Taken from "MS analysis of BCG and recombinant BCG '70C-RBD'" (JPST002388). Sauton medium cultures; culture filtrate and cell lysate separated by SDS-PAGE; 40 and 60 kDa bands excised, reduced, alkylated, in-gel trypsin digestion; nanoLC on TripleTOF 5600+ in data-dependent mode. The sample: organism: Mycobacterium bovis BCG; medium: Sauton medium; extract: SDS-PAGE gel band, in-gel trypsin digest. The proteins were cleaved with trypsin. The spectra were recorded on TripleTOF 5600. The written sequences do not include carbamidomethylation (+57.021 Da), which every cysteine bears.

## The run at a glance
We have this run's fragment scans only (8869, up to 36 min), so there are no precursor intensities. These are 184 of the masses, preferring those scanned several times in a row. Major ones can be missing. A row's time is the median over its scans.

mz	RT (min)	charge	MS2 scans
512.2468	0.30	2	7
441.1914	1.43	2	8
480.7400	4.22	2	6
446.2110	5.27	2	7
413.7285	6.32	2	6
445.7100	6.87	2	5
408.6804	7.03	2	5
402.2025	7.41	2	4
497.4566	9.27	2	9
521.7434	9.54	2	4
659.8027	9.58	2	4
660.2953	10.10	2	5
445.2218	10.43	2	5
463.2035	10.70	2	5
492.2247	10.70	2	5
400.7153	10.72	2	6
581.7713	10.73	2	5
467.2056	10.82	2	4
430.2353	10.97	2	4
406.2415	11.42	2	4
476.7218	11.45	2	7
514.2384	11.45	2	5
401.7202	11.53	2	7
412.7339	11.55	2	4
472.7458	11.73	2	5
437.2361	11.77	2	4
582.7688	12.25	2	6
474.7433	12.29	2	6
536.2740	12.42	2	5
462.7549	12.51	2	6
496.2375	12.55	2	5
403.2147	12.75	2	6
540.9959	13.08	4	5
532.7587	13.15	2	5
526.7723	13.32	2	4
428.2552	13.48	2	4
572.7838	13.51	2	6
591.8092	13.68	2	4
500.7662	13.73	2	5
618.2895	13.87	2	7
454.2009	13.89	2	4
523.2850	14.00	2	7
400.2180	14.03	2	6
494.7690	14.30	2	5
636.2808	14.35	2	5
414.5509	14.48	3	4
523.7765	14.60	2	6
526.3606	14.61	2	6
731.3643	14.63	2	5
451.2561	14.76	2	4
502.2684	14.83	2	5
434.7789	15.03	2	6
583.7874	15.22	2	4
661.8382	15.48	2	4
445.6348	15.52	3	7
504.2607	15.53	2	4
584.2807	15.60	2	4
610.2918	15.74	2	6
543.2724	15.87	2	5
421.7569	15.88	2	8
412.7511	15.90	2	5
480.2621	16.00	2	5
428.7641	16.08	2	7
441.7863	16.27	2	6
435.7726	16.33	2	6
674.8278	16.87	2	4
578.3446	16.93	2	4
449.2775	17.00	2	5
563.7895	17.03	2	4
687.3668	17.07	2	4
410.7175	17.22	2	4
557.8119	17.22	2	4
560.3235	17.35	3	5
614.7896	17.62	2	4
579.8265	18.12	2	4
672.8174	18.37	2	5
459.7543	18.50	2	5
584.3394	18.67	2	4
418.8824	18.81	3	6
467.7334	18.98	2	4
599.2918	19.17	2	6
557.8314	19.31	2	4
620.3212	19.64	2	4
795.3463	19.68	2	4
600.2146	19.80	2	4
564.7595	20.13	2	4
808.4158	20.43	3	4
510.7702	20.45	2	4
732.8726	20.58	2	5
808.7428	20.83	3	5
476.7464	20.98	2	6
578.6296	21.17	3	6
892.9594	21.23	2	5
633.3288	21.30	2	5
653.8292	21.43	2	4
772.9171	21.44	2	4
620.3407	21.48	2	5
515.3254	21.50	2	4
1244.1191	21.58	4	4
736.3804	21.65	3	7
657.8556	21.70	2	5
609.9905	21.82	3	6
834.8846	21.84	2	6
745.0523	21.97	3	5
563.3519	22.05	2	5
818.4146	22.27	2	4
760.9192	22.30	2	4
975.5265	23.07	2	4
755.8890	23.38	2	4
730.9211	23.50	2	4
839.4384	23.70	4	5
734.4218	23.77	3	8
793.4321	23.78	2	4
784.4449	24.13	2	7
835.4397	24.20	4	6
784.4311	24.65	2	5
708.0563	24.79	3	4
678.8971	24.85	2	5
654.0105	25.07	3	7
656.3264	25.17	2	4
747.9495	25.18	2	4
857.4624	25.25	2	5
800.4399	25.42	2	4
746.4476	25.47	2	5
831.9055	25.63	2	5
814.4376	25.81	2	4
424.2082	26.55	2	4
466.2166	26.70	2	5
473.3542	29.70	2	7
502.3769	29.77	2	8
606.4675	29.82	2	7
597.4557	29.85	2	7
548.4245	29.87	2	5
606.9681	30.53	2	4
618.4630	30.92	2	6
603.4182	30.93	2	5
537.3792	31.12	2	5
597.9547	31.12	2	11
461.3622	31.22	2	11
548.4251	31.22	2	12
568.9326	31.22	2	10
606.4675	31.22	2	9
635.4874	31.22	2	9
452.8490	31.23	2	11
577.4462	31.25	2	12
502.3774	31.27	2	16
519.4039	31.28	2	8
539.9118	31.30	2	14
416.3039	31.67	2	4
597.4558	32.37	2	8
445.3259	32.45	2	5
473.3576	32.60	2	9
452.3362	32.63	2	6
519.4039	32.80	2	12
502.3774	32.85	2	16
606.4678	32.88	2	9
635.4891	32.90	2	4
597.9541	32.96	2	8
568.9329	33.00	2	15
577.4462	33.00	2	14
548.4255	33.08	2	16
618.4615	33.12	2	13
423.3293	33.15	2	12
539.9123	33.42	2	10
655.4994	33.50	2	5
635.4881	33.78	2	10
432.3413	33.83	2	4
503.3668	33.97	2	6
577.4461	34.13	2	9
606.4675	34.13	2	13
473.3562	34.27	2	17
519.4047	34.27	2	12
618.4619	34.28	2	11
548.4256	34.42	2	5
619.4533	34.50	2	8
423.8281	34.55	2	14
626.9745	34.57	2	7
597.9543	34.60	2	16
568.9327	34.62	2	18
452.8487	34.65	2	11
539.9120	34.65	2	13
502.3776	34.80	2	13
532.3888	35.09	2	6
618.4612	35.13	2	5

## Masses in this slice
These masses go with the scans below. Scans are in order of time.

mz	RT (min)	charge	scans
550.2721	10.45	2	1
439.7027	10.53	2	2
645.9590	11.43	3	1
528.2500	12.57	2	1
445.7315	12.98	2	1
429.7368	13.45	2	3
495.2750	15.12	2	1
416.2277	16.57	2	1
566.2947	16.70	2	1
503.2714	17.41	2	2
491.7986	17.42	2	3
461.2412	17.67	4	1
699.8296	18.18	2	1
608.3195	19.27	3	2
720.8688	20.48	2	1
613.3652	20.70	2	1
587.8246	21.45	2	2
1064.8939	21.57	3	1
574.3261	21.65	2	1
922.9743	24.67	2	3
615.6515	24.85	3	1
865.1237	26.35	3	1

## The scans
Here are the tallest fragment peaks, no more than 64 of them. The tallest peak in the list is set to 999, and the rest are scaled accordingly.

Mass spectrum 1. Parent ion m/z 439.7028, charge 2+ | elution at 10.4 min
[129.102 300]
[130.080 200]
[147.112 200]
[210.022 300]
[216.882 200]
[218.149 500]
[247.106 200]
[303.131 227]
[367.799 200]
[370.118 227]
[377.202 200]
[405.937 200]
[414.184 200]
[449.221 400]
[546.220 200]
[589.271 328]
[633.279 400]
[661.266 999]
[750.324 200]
What each peak is: 147.112 is y1 +K | 218.149 is y2 +A | 546.220 is b4 | 661.266 is b5 +D | 129.102 is y1-H2O | 414.184 is b3-NH3 | 247.106 is a2
Assignment: [-17.0265]-QYRDDAK
Reliability: fairly high

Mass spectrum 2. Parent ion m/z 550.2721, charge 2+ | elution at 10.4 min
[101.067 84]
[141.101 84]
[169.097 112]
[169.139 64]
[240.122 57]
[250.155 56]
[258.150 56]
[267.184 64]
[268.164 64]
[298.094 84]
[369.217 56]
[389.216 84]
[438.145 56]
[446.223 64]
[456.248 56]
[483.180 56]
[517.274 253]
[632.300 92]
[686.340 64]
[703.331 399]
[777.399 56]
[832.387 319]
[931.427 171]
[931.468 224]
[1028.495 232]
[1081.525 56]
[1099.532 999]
What each peak is: 389.216 is y4 | 517.274 is y6 +AG | 632.300 is y7 +D | 703.331 is y8 +A | 832.387 is y9 +E | 1028.495 is y11 +PV | 169.097 is b2 +AP | 268.164 is b3 +V | 250.155 is b3-H2O | 141.101 is a2 | 1099.532 is prec
Assignment: APVEADAGGGQK
Reliability: high

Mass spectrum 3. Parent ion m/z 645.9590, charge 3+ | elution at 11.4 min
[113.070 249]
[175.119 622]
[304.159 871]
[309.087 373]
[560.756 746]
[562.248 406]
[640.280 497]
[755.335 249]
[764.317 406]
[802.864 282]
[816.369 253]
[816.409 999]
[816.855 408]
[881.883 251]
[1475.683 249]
What each peak is: 175.119 is y1 +R | 304.159 is y2 +E | 562.248 is y4 +EE | 764.317 is y6 +SD | 560.756 is y9++ +AER | 816.369 is b8 | 816.855 is b15++ | 881.883 is y16-NH3++ | 640.280 is prec-NH3+++
Assignment: RLTSAGDDAERSDEEER
Reliability: fairly high

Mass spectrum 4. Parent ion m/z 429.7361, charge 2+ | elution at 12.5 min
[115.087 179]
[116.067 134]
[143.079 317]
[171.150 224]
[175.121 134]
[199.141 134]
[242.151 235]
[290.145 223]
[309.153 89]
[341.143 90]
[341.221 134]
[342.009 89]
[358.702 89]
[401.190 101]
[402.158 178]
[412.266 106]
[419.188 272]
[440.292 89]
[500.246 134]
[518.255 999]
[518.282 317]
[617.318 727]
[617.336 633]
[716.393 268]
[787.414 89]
What each peak is: 175.121 is y1 +R | 290.145 is y2 +D | 419.188 is y3 +E | 518.255 is y4 +V | 617.318 is y5 +V | 716.393 is y6 +V | 358.702 is y6++ | 143.079 is b2 +AA | 242.151 is b3 +V | 341.221 is b4 +V | 440.292 is b5 +V | 402.158 is y3-NH3 | 500.246 is y4-H2O | 115.087 is a2
Assignment: AAVVVEDR
Reliability: high

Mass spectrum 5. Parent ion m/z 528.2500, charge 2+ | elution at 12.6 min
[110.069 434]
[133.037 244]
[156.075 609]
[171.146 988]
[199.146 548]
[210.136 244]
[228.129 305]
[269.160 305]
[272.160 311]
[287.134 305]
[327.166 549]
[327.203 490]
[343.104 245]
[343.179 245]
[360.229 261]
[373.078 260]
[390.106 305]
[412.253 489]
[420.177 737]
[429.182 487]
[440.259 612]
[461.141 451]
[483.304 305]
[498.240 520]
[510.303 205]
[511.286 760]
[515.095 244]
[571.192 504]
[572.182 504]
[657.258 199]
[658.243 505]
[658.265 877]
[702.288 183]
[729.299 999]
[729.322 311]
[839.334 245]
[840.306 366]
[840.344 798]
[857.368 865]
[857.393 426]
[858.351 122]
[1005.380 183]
What each peak is: 156.075 is y1 +H | 269.160 is y2 +L | 498.240 is y4 +ND | 658.265 is y5 +C | 729.299 is y6 +A | 857.368 is y7 +Q | 429.182 is y7++ | 199.146 is b2 +VV | 327.203 is b3 +Q | 839.334 is y7-H2O | 840.344 is y7-NH3 | 420.177 is y7-H2O++ | 171.146 is a2 | 390.106 is int CND | 110.069 is imm. H
Assignment: VVQACNDLH
Reliability: high

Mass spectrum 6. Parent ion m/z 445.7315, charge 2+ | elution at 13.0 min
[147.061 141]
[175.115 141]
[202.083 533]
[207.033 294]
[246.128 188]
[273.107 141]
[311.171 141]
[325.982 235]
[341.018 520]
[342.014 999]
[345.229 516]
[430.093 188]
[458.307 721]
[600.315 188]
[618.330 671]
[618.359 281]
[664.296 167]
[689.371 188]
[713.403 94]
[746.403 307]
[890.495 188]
What each peak is: 345.229 is y3 +AVR | 458.307 is y4 +I | 618.330 is y5 +C | 689.371 is y6 +A | 746.403 is y7 +G | 202.083 is b3 +SGG
Assignment: SGGACIAVR
Reliability: fairly high

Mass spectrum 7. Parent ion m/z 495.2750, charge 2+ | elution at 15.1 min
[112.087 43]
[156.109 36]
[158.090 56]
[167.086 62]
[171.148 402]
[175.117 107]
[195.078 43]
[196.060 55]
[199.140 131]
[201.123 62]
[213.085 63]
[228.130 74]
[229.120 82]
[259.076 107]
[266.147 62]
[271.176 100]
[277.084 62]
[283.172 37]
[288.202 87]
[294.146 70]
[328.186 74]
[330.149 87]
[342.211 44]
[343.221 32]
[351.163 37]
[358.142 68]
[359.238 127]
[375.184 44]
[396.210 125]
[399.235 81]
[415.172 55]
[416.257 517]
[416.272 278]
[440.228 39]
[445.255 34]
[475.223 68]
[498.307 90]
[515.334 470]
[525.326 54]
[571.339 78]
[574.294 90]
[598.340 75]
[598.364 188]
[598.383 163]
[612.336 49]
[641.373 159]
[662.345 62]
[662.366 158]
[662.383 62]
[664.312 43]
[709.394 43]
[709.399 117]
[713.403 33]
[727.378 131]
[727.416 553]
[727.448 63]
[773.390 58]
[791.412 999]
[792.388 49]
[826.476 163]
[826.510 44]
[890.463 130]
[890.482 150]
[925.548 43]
What each peak is: 175.117 is y1 +R | 288.202 is y2 +L | 359.238 is y3 +A | 416.257 is y4 +G | 515.334 is y5 +V | 662.366 is y6 +M[+15.9949] | 791.412 is y7 +E | 396.210 is y7++ | 890.482 is y8 +V | 328.186 is b3 +VVE | 475.223 is b4 +M[+15.9949] | 574.294 is b5 +V | 158.090 is y1-NH3 | 271.176 is y2-NH3 | 342.211 is y3-NH3 | 399.235 is y4-NH3 | 498.307 is y5-NH3 | 727.416 is y7-CH4SO | 773.390 is y7-H2O | 826.476 is y8-CH4SO | 171.148 is a2 | 201.123 is int VE-CO | 229.120 is int VE | 259.076 is int EM[+15.9949]-H2O | 277.084 is int EM[+15.9949] | 112.087 is imm. R-NH3
Assignment: VVEM[+15.9949]VGALR
Reliability: high

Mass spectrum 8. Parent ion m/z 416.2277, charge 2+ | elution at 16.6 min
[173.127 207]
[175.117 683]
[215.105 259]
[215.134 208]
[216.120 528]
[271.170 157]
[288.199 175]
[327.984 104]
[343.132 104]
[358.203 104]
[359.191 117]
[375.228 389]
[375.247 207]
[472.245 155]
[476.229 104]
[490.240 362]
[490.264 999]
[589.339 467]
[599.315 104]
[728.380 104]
What each peak is: 175.117 is y1 +R | 288.199 is y2 +L | 375.228 is y3 +S | 490.264 is y4 +D | 589.339 is y5 +V | 271.170 is y2-NH3 | 358.203 is y3-NH3 | 472.245 is y4-H2O | 215.134 is a2
Assignment: ELVDSLR
Reliability: fairly high

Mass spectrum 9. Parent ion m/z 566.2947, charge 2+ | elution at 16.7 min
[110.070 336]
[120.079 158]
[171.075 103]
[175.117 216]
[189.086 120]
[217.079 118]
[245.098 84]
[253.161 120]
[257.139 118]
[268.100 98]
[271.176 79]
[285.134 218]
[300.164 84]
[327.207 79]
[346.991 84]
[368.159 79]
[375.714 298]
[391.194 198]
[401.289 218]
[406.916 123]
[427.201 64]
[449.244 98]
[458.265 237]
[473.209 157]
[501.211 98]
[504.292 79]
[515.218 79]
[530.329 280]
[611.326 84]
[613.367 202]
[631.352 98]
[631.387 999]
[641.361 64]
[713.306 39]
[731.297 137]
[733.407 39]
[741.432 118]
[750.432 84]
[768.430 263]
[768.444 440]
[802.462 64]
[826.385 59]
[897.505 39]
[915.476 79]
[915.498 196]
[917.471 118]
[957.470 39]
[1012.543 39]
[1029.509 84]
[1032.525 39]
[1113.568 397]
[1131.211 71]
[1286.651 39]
What each peak is: 175.117 is y1 +R | 401.289 is y3 +IL | 530.329 is y4 +E | 631.387 is y5 +T | 768.430 is y6 +H | 915.498 is y7 +F | 217.079 is b2 +TD | 501.211 is b4 +FH | 731.297 is b6 +TE | 957.470 is b8 +IL | 271.176 is y2-NH3 | 613.367 is y5-H2O | 750.432 is y6-H2O | 375.714 is y6-H2O++ | 897.505 is y7-H2O | 449.244 is y7-H2O++ | 826.385 is b7-H2O | 189.086 is a2 | 257.139 is int FH-CO | 285.134 is int FH | 110.070 is imm. H | 120.079 is imm. F
Assignment: TDFHTEILR
Reliability: high

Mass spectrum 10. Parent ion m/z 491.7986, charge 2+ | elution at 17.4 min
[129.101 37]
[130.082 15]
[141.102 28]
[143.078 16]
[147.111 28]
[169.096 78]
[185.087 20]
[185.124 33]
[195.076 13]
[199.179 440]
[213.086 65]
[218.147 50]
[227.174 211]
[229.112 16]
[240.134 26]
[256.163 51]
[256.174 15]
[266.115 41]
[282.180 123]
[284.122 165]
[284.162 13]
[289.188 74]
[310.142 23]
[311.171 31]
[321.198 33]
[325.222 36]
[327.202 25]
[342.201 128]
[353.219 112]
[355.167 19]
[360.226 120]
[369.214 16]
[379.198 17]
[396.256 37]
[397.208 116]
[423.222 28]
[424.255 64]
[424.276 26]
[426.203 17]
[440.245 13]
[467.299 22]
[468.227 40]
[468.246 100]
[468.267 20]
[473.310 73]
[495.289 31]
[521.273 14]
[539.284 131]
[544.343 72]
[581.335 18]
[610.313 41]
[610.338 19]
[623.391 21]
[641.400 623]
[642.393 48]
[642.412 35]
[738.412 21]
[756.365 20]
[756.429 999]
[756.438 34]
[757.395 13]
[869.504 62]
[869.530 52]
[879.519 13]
What each peak is: 147.111 is y1 +K | 218.147 is y2 +A | 289.188 is y3 +A | 360.226 is y4 +A | 473.310 is y5 +L | 544.343 is y6 +A | 641.400 is y7 +P | 321.198 is y7++ | 756.429 is y8 +D | 869.504 is y9 +I | 227.174 is b2 +LI | 342.201 is b3 +D | 129.101 is y1-H2O | 738.412 is y8-H2O | 199.179 is a2 | 141.102 is int PA-CO | 169.096 is int PA | 213.086 is int DP | 256.163 is int ALA | 282.180 is int PAL | 284.122 is int DPA | 327.202 is int ALAA | 353.219 is int PALA | 397.208 is int IDPA | 424.255 is int PALAA | 495.289 is int PALAAA
Assignment: LIDPALAAAK
Reliability: high

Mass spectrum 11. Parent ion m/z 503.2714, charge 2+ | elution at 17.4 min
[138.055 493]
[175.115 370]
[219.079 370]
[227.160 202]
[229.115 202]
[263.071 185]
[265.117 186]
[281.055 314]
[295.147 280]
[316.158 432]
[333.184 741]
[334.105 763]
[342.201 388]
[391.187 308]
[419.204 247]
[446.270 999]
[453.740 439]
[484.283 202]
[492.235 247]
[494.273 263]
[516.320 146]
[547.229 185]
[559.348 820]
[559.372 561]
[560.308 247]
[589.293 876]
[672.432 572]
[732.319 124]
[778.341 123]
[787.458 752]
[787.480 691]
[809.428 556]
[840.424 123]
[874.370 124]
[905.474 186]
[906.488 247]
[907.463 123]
What each peak is: 175.115 is y1 +R | 333.184 is y3 +TG | 446.270 is y4 +L | 559.348 is y5 +I | 672.432 is y6 +L | 787.458 is y7 +D | 219.079 is b2 +AM[+15.9949] | 334.105 is b3 +D | 316.158 is y3-NH3 | 494.273 is prec-H2O++ | 229.115 is int DL | 342.201 is int DLI
Assignment: AM[+15.9949]DLILTGR
Reliability: high

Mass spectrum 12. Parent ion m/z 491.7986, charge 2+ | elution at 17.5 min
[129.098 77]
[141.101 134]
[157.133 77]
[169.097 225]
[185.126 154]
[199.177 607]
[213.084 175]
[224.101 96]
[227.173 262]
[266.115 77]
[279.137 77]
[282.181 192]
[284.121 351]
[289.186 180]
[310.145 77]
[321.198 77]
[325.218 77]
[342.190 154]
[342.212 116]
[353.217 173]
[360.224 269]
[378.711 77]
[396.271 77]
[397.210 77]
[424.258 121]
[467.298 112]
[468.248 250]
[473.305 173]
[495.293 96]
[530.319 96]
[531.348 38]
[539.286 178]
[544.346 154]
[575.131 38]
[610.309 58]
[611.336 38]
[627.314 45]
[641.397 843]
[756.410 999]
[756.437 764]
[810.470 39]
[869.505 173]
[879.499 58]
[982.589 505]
The same precursor as scan 10 and at about the same time. Shared peaks include scan 10's y3, y4, y5, y6, y7, y7++, y8 and y9.
What each peak is: 289.186 is y3 +AAK | 360.224 is y4 +A | 473.305 is y5 +L | 544.346 is y6 +A | 641.397 is y7 +P | 321.198 is y7++ | 756.437 is y8 +D | 378.711 is y8++ | 869.505 is y9 +I | 227.173 is b2 +LI | 342.212 is y4-H2O | 199.177 is a2 | 982.589 is prec | 141.101 is int PA-CO | 157.133 is int AL-CO | 169.097 is int PA | 185.126 is int AL | 213.084 is int DP | 282.181 is int PAL | 284.121 is int DPA | 353.217 is int PALA | 397.210 is int IDPA | 495.293 is int PALAAA
Assignment: LIDPALAAAK
Reliability: high

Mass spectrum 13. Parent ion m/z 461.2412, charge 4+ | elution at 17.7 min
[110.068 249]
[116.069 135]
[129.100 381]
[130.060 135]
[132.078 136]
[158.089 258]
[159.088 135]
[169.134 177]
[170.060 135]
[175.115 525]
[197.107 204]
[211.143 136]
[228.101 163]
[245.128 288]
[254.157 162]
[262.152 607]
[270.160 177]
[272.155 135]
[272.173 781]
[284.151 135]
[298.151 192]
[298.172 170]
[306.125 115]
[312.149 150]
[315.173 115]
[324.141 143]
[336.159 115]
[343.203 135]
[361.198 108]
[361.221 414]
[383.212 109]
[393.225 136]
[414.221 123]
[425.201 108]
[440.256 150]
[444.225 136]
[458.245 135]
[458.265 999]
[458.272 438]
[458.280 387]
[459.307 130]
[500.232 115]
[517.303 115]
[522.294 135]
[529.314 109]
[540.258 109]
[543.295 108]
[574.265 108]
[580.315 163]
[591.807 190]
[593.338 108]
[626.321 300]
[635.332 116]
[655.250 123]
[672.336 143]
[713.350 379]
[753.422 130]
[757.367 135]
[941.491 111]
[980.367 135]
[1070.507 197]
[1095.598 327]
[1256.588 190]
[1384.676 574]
What each peak is: 262.152 is y2 +SR | 361.221 is y3 +V | 458.272 is y4 +P | 444.225 is b3 +KWE | 672.336 is b5 +LD | 1095.598 is b9 | 591.807 is b10++ +S | 635.332 is b11++ +S | 1384.676 is b12 +D | 158.089 is y1-NH3 | 245.128 is y2-NH3 | 343.203 is y3-H2O | 440.256 is y4-H2O | 298.151 is b2-NH3 | 626.321 is b11-H2O++ | 500.232 is int PLSSD
Assignment: KWELDGRPLSSDPVSR
Reliability: high

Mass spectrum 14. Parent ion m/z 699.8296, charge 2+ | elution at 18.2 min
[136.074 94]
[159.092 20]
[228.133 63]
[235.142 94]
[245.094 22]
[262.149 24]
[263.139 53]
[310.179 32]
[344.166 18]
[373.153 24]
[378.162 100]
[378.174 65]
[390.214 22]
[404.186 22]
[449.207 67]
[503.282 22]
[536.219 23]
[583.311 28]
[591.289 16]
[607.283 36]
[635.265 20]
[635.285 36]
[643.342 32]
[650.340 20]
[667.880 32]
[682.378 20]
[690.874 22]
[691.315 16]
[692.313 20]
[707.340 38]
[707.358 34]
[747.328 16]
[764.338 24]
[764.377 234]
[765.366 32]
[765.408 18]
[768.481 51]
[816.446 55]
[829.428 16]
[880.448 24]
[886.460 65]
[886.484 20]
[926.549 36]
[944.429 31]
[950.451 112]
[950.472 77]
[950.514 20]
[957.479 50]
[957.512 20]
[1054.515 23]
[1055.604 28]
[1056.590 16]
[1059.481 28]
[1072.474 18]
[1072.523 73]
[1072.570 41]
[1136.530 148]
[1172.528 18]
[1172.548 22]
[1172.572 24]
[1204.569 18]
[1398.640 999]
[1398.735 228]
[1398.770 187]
What each peak is: 262.149 is y2 +SR | 390.214 is y3 +Q | 650.340 is y5 +M[+15.9949]I | 707.358 is y6 +G | 764.377 is y7 +G | 950.451 is y8 +W | 1136.530 is y10 +DA | 263.139 is b2 +YV | 378.162 is b3 +D | 449.207 is b4 +A | 635.285 is b5 +W | 692.313 is b6 +G | 886.460 is y8-CH4SO | 1072.523 is y10-CH4SO | 235.142 is a2 | 691.315 is prec-NH3++ | 373.153 is int DAW | 136.074 is imm. Y | 159.092 is imm. W
Assignment: YVDAWGGM[+15.9949]IQSR
Reliability: fairly high

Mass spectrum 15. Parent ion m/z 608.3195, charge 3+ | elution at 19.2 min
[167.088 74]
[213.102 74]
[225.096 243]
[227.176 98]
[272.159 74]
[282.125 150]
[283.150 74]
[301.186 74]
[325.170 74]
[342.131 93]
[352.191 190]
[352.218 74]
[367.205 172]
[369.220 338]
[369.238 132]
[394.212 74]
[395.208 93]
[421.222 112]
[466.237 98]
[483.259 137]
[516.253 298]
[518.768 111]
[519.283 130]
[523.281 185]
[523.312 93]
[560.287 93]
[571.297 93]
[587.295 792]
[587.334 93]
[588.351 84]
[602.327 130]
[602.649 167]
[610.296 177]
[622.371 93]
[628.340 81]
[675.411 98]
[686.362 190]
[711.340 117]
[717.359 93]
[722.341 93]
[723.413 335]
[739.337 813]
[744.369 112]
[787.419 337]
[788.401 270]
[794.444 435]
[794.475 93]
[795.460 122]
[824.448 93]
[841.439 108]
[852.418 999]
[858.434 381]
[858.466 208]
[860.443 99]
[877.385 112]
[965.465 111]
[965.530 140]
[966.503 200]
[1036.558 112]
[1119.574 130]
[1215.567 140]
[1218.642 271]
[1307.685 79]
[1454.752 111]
What each peak is: 369.220 is y3 +PPR | 516.253 is y4 +M[+15.9949] | 587.295 is y5 +A | 686.362 is y6 +V | 787.419 is y7 +T | 394.212 is y7++ | 858.466 is y8 +A | 225.096 is b2 +SH | 282.125 is b3 +G | 395.208 is b4 +L | 466.237 is b5 +A | 610.296 is b7 +SG | 739.337 is b8 +E | 852.418 is b9 +L | 483.259 is b10++ +I | 1036.558 is b11 +A | 518.768 is b11++ | 1307.685 is b14 +TVA | 1454.752 is b15 +M[+15.9949] | 352.191 is y3-NH3 | 622.371 is y6-CH4SO | 723.413 is y7-CH4SO | 841.439 is y8-NH3 | 421.222 is y8-NH3++ | 1119.574 is b12-H2O | 560.287 is b12-H2O++ | 1218.642 is b13-H2O | 711.340 is a8 | 602.327 is prec-H2O+++ | 602.649 is prec-NH3+++ | 227.176 is int LI | 272.159 is int LAS
Assignment: SHGLASGELIATVAM[+15.9949]PPR
Reliability: high

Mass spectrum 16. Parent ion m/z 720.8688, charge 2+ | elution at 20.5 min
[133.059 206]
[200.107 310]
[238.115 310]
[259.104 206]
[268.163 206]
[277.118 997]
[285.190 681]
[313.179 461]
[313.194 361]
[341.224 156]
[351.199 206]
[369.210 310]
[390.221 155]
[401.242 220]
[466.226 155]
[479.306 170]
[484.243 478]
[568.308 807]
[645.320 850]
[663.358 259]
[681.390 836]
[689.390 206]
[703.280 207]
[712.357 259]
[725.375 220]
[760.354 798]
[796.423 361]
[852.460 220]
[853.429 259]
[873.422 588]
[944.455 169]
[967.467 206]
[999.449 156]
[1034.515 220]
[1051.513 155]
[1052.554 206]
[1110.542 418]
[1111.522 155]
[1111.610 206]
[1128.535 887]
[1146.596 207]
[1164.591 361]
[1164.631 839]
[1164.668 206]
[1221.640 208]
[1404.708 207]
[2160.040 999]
What each peak is: 133.059 is y1 +N | 277.118 is y3 +GS | 645.320 is y7 | 760.354 is y8 +D | 873.422 is y9 +I | 944.455 is y10 +A | 1128.535 is y12 +PS | 568.308 is b7 | 681.390 is b8 +I | 796.423 is b9 +D | 853.429 is b10 +G | 1164.631 is b13 +PTI | 1221.640 is b14 +G | 259.104 is y3-H2O | 1110.542 is y12-H2O | 1111.522 is y12-NH3 | 1146.596 is b13-H2O | 712.357 is prec-NH3++ | 268.163 is int GLP | 369.210 is int LPSA
Assignment: AAGLPSAIDGPTIGSN
Reliability: high

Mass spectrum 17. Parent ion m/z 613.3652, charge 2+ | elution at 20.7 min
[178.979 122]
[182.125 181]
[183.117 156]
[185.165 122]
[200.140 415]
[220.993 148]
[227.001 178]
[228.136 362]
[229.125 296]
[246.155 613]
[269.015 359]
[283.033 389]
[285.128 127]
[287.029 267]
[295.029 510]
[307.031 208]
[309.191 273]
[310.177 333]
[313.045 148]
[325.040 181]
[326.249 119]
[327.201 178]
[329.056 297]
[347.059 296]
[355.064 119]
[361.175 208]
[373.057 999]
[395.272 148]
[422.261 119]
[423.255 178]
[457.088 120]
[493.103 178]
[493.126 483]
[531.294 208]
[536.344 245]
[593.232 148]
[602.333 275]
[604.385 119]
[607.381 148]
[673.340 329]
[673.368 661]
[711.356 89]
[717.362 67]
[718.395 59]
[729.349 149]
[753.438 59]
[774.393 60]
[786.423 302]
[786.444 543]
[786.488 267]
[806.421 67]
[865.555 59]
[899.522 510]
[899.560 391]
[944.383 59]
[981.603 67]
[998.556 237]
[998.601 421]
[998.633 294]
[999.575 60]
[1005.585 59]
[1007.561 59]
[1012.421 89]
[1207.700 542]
What each peak is: 246.155 is y2 +AR | 531.294 is y5 +GLD | 602.333 is y6 +A | 673.368 is y7 +A | 786.444 is y8 +L | 899.522 is y9 +I | 998.601 is y10 +V | 228.136 is b2 +QV | 327.201 is b3 +V | 865.555 is b9 | 229.125 is y2-NH3 | 309.191 is b3-H2O | 310.177 is b3-NH3 | 423.255 is b4-NH3 | 536.344 is b5-NH3 | 607.381 is b6-NH3 | 200.140 is a2
Assignment: QVVILAAGLDAR
Reliability: high

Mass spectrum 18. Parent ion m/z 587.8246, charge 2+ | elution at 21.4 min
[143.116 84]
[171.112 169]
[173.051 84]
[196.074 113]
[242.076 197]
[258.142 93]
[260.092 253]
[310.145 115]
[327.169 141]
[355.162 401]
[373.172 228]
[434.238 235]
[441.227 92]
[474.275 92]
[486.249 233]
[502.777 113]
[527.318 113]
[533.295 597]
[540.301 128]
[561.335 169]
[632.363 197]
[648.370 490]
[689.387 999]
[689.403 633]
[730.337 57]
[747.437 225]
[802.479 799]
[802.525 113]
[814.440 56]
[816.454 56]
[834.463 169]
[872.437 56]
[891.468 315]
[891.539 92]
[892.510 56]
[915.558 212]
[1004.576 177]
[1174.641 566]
What each peak is: 434.238 is y4 | 533.295 is y5 +V | 632.363 is y6 +V | 689.387 is y7 +G | 802.479 is y8 +L | 915.558 is y9 +L | 260.092 is b3 +DGS | 373.172 is b4 +L | 486.249 is b5 +L | 242.076 is b3-H2O | 355.162 is b4-H2O | 1174.641 is prec | 143.116 is int LG-CO | 171.112 is int LG | 258.142 is int GSL
Assignment: DGSLLGVVTASR
Reliability: high

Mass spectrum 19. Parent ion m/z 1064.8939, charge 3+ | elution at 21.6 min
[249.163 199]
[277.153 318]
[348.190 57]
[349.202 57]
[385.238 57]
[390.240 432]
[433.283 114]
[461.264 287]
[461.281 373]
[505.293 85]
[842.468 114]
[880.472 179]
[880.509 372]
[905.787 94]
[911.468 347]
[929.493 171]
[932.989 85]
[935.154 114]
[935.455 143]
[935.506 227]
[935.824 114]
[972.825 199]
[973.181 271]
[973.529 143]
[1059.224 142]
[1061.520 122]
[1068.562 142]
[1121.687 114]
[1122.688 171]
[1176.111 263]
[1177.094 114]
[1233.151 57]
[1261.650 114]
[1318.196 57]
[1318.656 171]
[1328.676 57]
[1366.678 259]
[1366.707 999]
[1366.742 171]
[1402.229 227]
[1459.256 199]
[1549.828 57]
What each peak is: 880.509 is y8 | 1121.687 is y10 +IK | 1549.828 is y15 | 932.989 is y18++ +VES | 1068.562 is y21++ +GDV | 1176.111 is y23++ +SQ | 1318.196 is y26++ +NGL | 1366.707 is y27++ +P | 1402.229 is y28++ +A | 935.154 is y28+++ | 277.153 is b2 +YI | 390.240 is b3 +I | 461.281 is b4 +A | 842.468 is b8 | 929.493 is b9 +S | 1328.676 is b13 | 973.529 is y19-H2O++ | 249.163 is a2 | 433.283 is a4 | 1059.224 is prec-NH3+++
Assignment: YIIAPNGLSQGDVVESGANADIKPGNNLPLR
Reliability: fairly high

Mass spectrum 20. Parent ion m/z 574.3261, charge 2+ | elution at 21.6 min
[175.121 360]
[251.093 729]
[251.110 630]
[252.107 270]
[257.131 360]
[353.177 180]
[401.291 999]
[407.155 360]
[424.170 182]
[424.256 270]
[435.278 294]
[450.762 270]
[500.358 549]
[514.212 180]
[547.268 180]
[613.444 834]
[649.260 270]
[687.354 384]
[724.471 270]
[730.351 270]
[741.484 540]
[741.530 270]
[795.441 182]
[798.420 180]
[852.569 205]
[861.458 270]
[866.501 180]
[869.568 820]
What each peak is: 175.121 is y1 +R | 401.291 is y3 +LI | 500.358 is y4 +V | 613.444 is y5 +L | 741.484 is y6 +Q | 869.568 is y7 +Q | 435.278 is y7++ | 407.155 is b3 +DYQ | 724.471 is y6-NH3 | 730.351 is b6-NH3
Assignment: DYQQLVLIR
Reliability: high

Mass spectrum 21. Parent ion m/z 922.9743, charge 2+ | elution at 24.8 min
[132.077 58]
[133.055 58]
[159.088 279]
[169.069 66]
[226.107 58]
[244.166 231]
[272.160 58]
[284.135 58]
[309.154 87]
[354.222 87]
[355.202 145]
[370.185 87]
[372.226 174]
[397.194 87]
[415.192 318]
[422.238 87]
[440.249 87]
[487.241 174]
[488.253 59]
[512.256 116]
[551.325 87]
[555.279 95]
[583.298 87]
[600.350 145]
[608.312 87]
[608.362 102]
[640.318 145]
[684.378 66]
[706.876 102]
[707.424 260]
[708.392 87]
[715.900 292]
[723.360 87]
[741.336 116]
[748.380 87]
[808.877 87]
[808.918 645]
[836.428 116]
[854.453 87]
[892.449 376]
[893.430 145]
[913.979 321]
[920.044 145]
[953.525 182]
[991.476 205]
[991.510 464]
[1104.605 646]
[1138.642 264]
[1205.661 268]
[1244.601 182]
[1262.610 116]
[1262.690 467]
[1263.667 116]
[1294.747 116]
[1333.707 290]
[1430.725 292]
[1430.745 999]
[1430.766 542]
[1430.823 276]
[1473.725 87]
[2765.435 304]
What each peak is: 244.166 is y2 +PK | 372.226 is y3 +Q | 600.350 is y5 +ID | 892.449 is y7 +YE | 991.510 is y8 +V | 1104.605 is y9 +I | 1205.661 is y10 +T | 1262.690 is y11 +G | 1333.707 is y12 +A | 1430.745 is y13 +P | 808.918 is y14++ +W | 415.192 is b3 +LDW | 512.256 is b4 +P | 583.298 is b5 +A | 640.318 is b6 +G | 854.453 is b8 +TI | 953.525 is b9 +V | 1473.725 is b13 | 355.202 is y3-NH3 | 706.876 is y13-H2O++ | 397.194 is b3-H2O | 723.360 is b7-H2O | 836.428 is b8-H2O | 913.979 is prec-H2O++ | 272.160 is int GTI
Assignment: LDWPAGTIVYEIDQPK
Reliability: high

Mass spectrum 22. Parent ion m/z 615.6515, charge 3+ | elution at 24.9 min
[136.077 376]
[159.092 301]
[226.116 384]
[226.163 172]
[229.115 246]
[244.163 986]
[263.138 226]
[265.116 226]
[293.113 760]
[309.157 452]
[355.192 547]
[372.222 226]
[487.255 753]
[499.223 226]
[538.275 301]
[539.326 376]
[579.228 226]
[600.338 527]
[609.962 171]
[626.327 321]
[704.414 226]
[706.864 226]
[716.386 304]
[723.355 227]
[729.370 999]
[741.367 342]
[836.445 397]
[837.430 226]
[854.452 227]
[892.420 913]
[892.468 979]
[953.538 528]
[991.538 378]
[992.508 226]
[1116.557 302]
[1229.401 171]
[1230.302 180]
The same neutral mass as scan 21, at another charge and at about the same time. Shared peaks include scan 21's b8, y2, y3 and y5.
What each peak is: 244.163 is y2 +PK | 372.222 is y3 +Q | 487.255 is y4 +D | 600.338 is y5 +I | 729.370 is y6 +E | 229.115 is b2 +LD | 741.367 is b7 | 854.452 is b8 +I | 1116.557 is b10 +VY | 355.192 is y3-NH3 | 706.864 is y13-H2O++ | 723.355 is b7-H2O | 836.445 is b8-H2O | 226.116 is int QP | 263.138 is int VY | 265.116 is int YE-CO | 293.113 is int YE | 136.077 is imm. Y | 159.092 is imm. W
Assignment: LDWPAGTIVYEIDQPK
Reliability: high

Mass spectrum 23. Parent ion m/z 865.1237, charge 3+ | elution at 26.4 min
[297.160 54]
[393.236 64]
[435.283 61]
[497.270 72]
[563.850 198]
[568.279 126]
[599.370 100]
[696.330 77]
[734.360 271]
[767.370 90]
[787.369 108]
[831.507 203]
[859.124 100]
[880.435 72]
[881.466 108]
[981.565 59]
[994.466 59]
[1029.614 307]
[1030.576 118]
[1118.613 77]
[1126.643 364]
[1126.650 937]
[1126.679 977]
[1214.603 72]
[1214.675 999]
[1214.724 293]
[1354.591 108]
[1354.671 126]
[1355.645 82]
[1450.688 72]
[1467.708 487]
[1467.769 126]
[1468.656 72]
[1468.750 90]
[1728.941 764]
What each peak is: 831.507 is y7 | 1029.614 is y9 +PT | 1126.650 is y10 +P | 568.279 is b5 | 696.330 is b6 +Q | 767.370 is b7 +A | 880.435 is b8 +L | 1467.708 is b14 | 1450.688 is b14-NH3 | 859.124 is prec-H2O+++
Assignment: NDPQIQALNSGTDLPPTPISVIFR
Reliability: fairly high

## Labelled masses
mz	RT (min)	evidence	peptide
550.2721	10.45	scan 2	APVEADAGGGQK
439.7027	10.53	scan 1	[-17.0265]-QYRDDAK
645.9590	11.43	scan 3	RLTSAGDDAERSDEEER
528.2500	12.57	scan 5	VVQACNDLH
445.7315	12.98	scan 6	SGGACIAVR
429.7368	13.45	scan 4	AAVVVEDR
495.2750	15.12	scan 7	VVEM[+15.9949]VGALR
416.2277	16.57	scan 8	ELVDSLR
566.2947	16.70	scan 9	TDFHTEILR
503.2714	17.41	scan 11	AM[+15.9949]DLILTGR
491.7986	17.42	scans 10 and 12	LIDPALAAAK
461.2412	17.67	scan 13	KWELDGRPLSSDPVSR
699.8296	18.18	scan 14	YVDAWGGM[+15.9949]IQSR
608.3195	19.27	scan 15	SHGLASGELIATVAM[+15.9949]PPR
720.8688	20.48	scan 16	AAGLPSAIDGPTIGSN
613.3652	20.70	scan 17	QVVILAAGLDAR
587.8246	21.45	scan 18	DGSLLGVVTASR
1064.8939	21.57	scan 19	YIIAPNGLSQGDVVESGANADIKPGNNLPLR
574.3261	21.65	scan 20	DYQQLVLIR
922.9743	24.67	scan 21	LDWPAGTIVYEIDQPK
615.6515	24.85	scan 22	LDWPAGTIVYEIDQPK
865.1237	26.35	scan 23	NDPQIQALNSGTDLPPTPISVIFR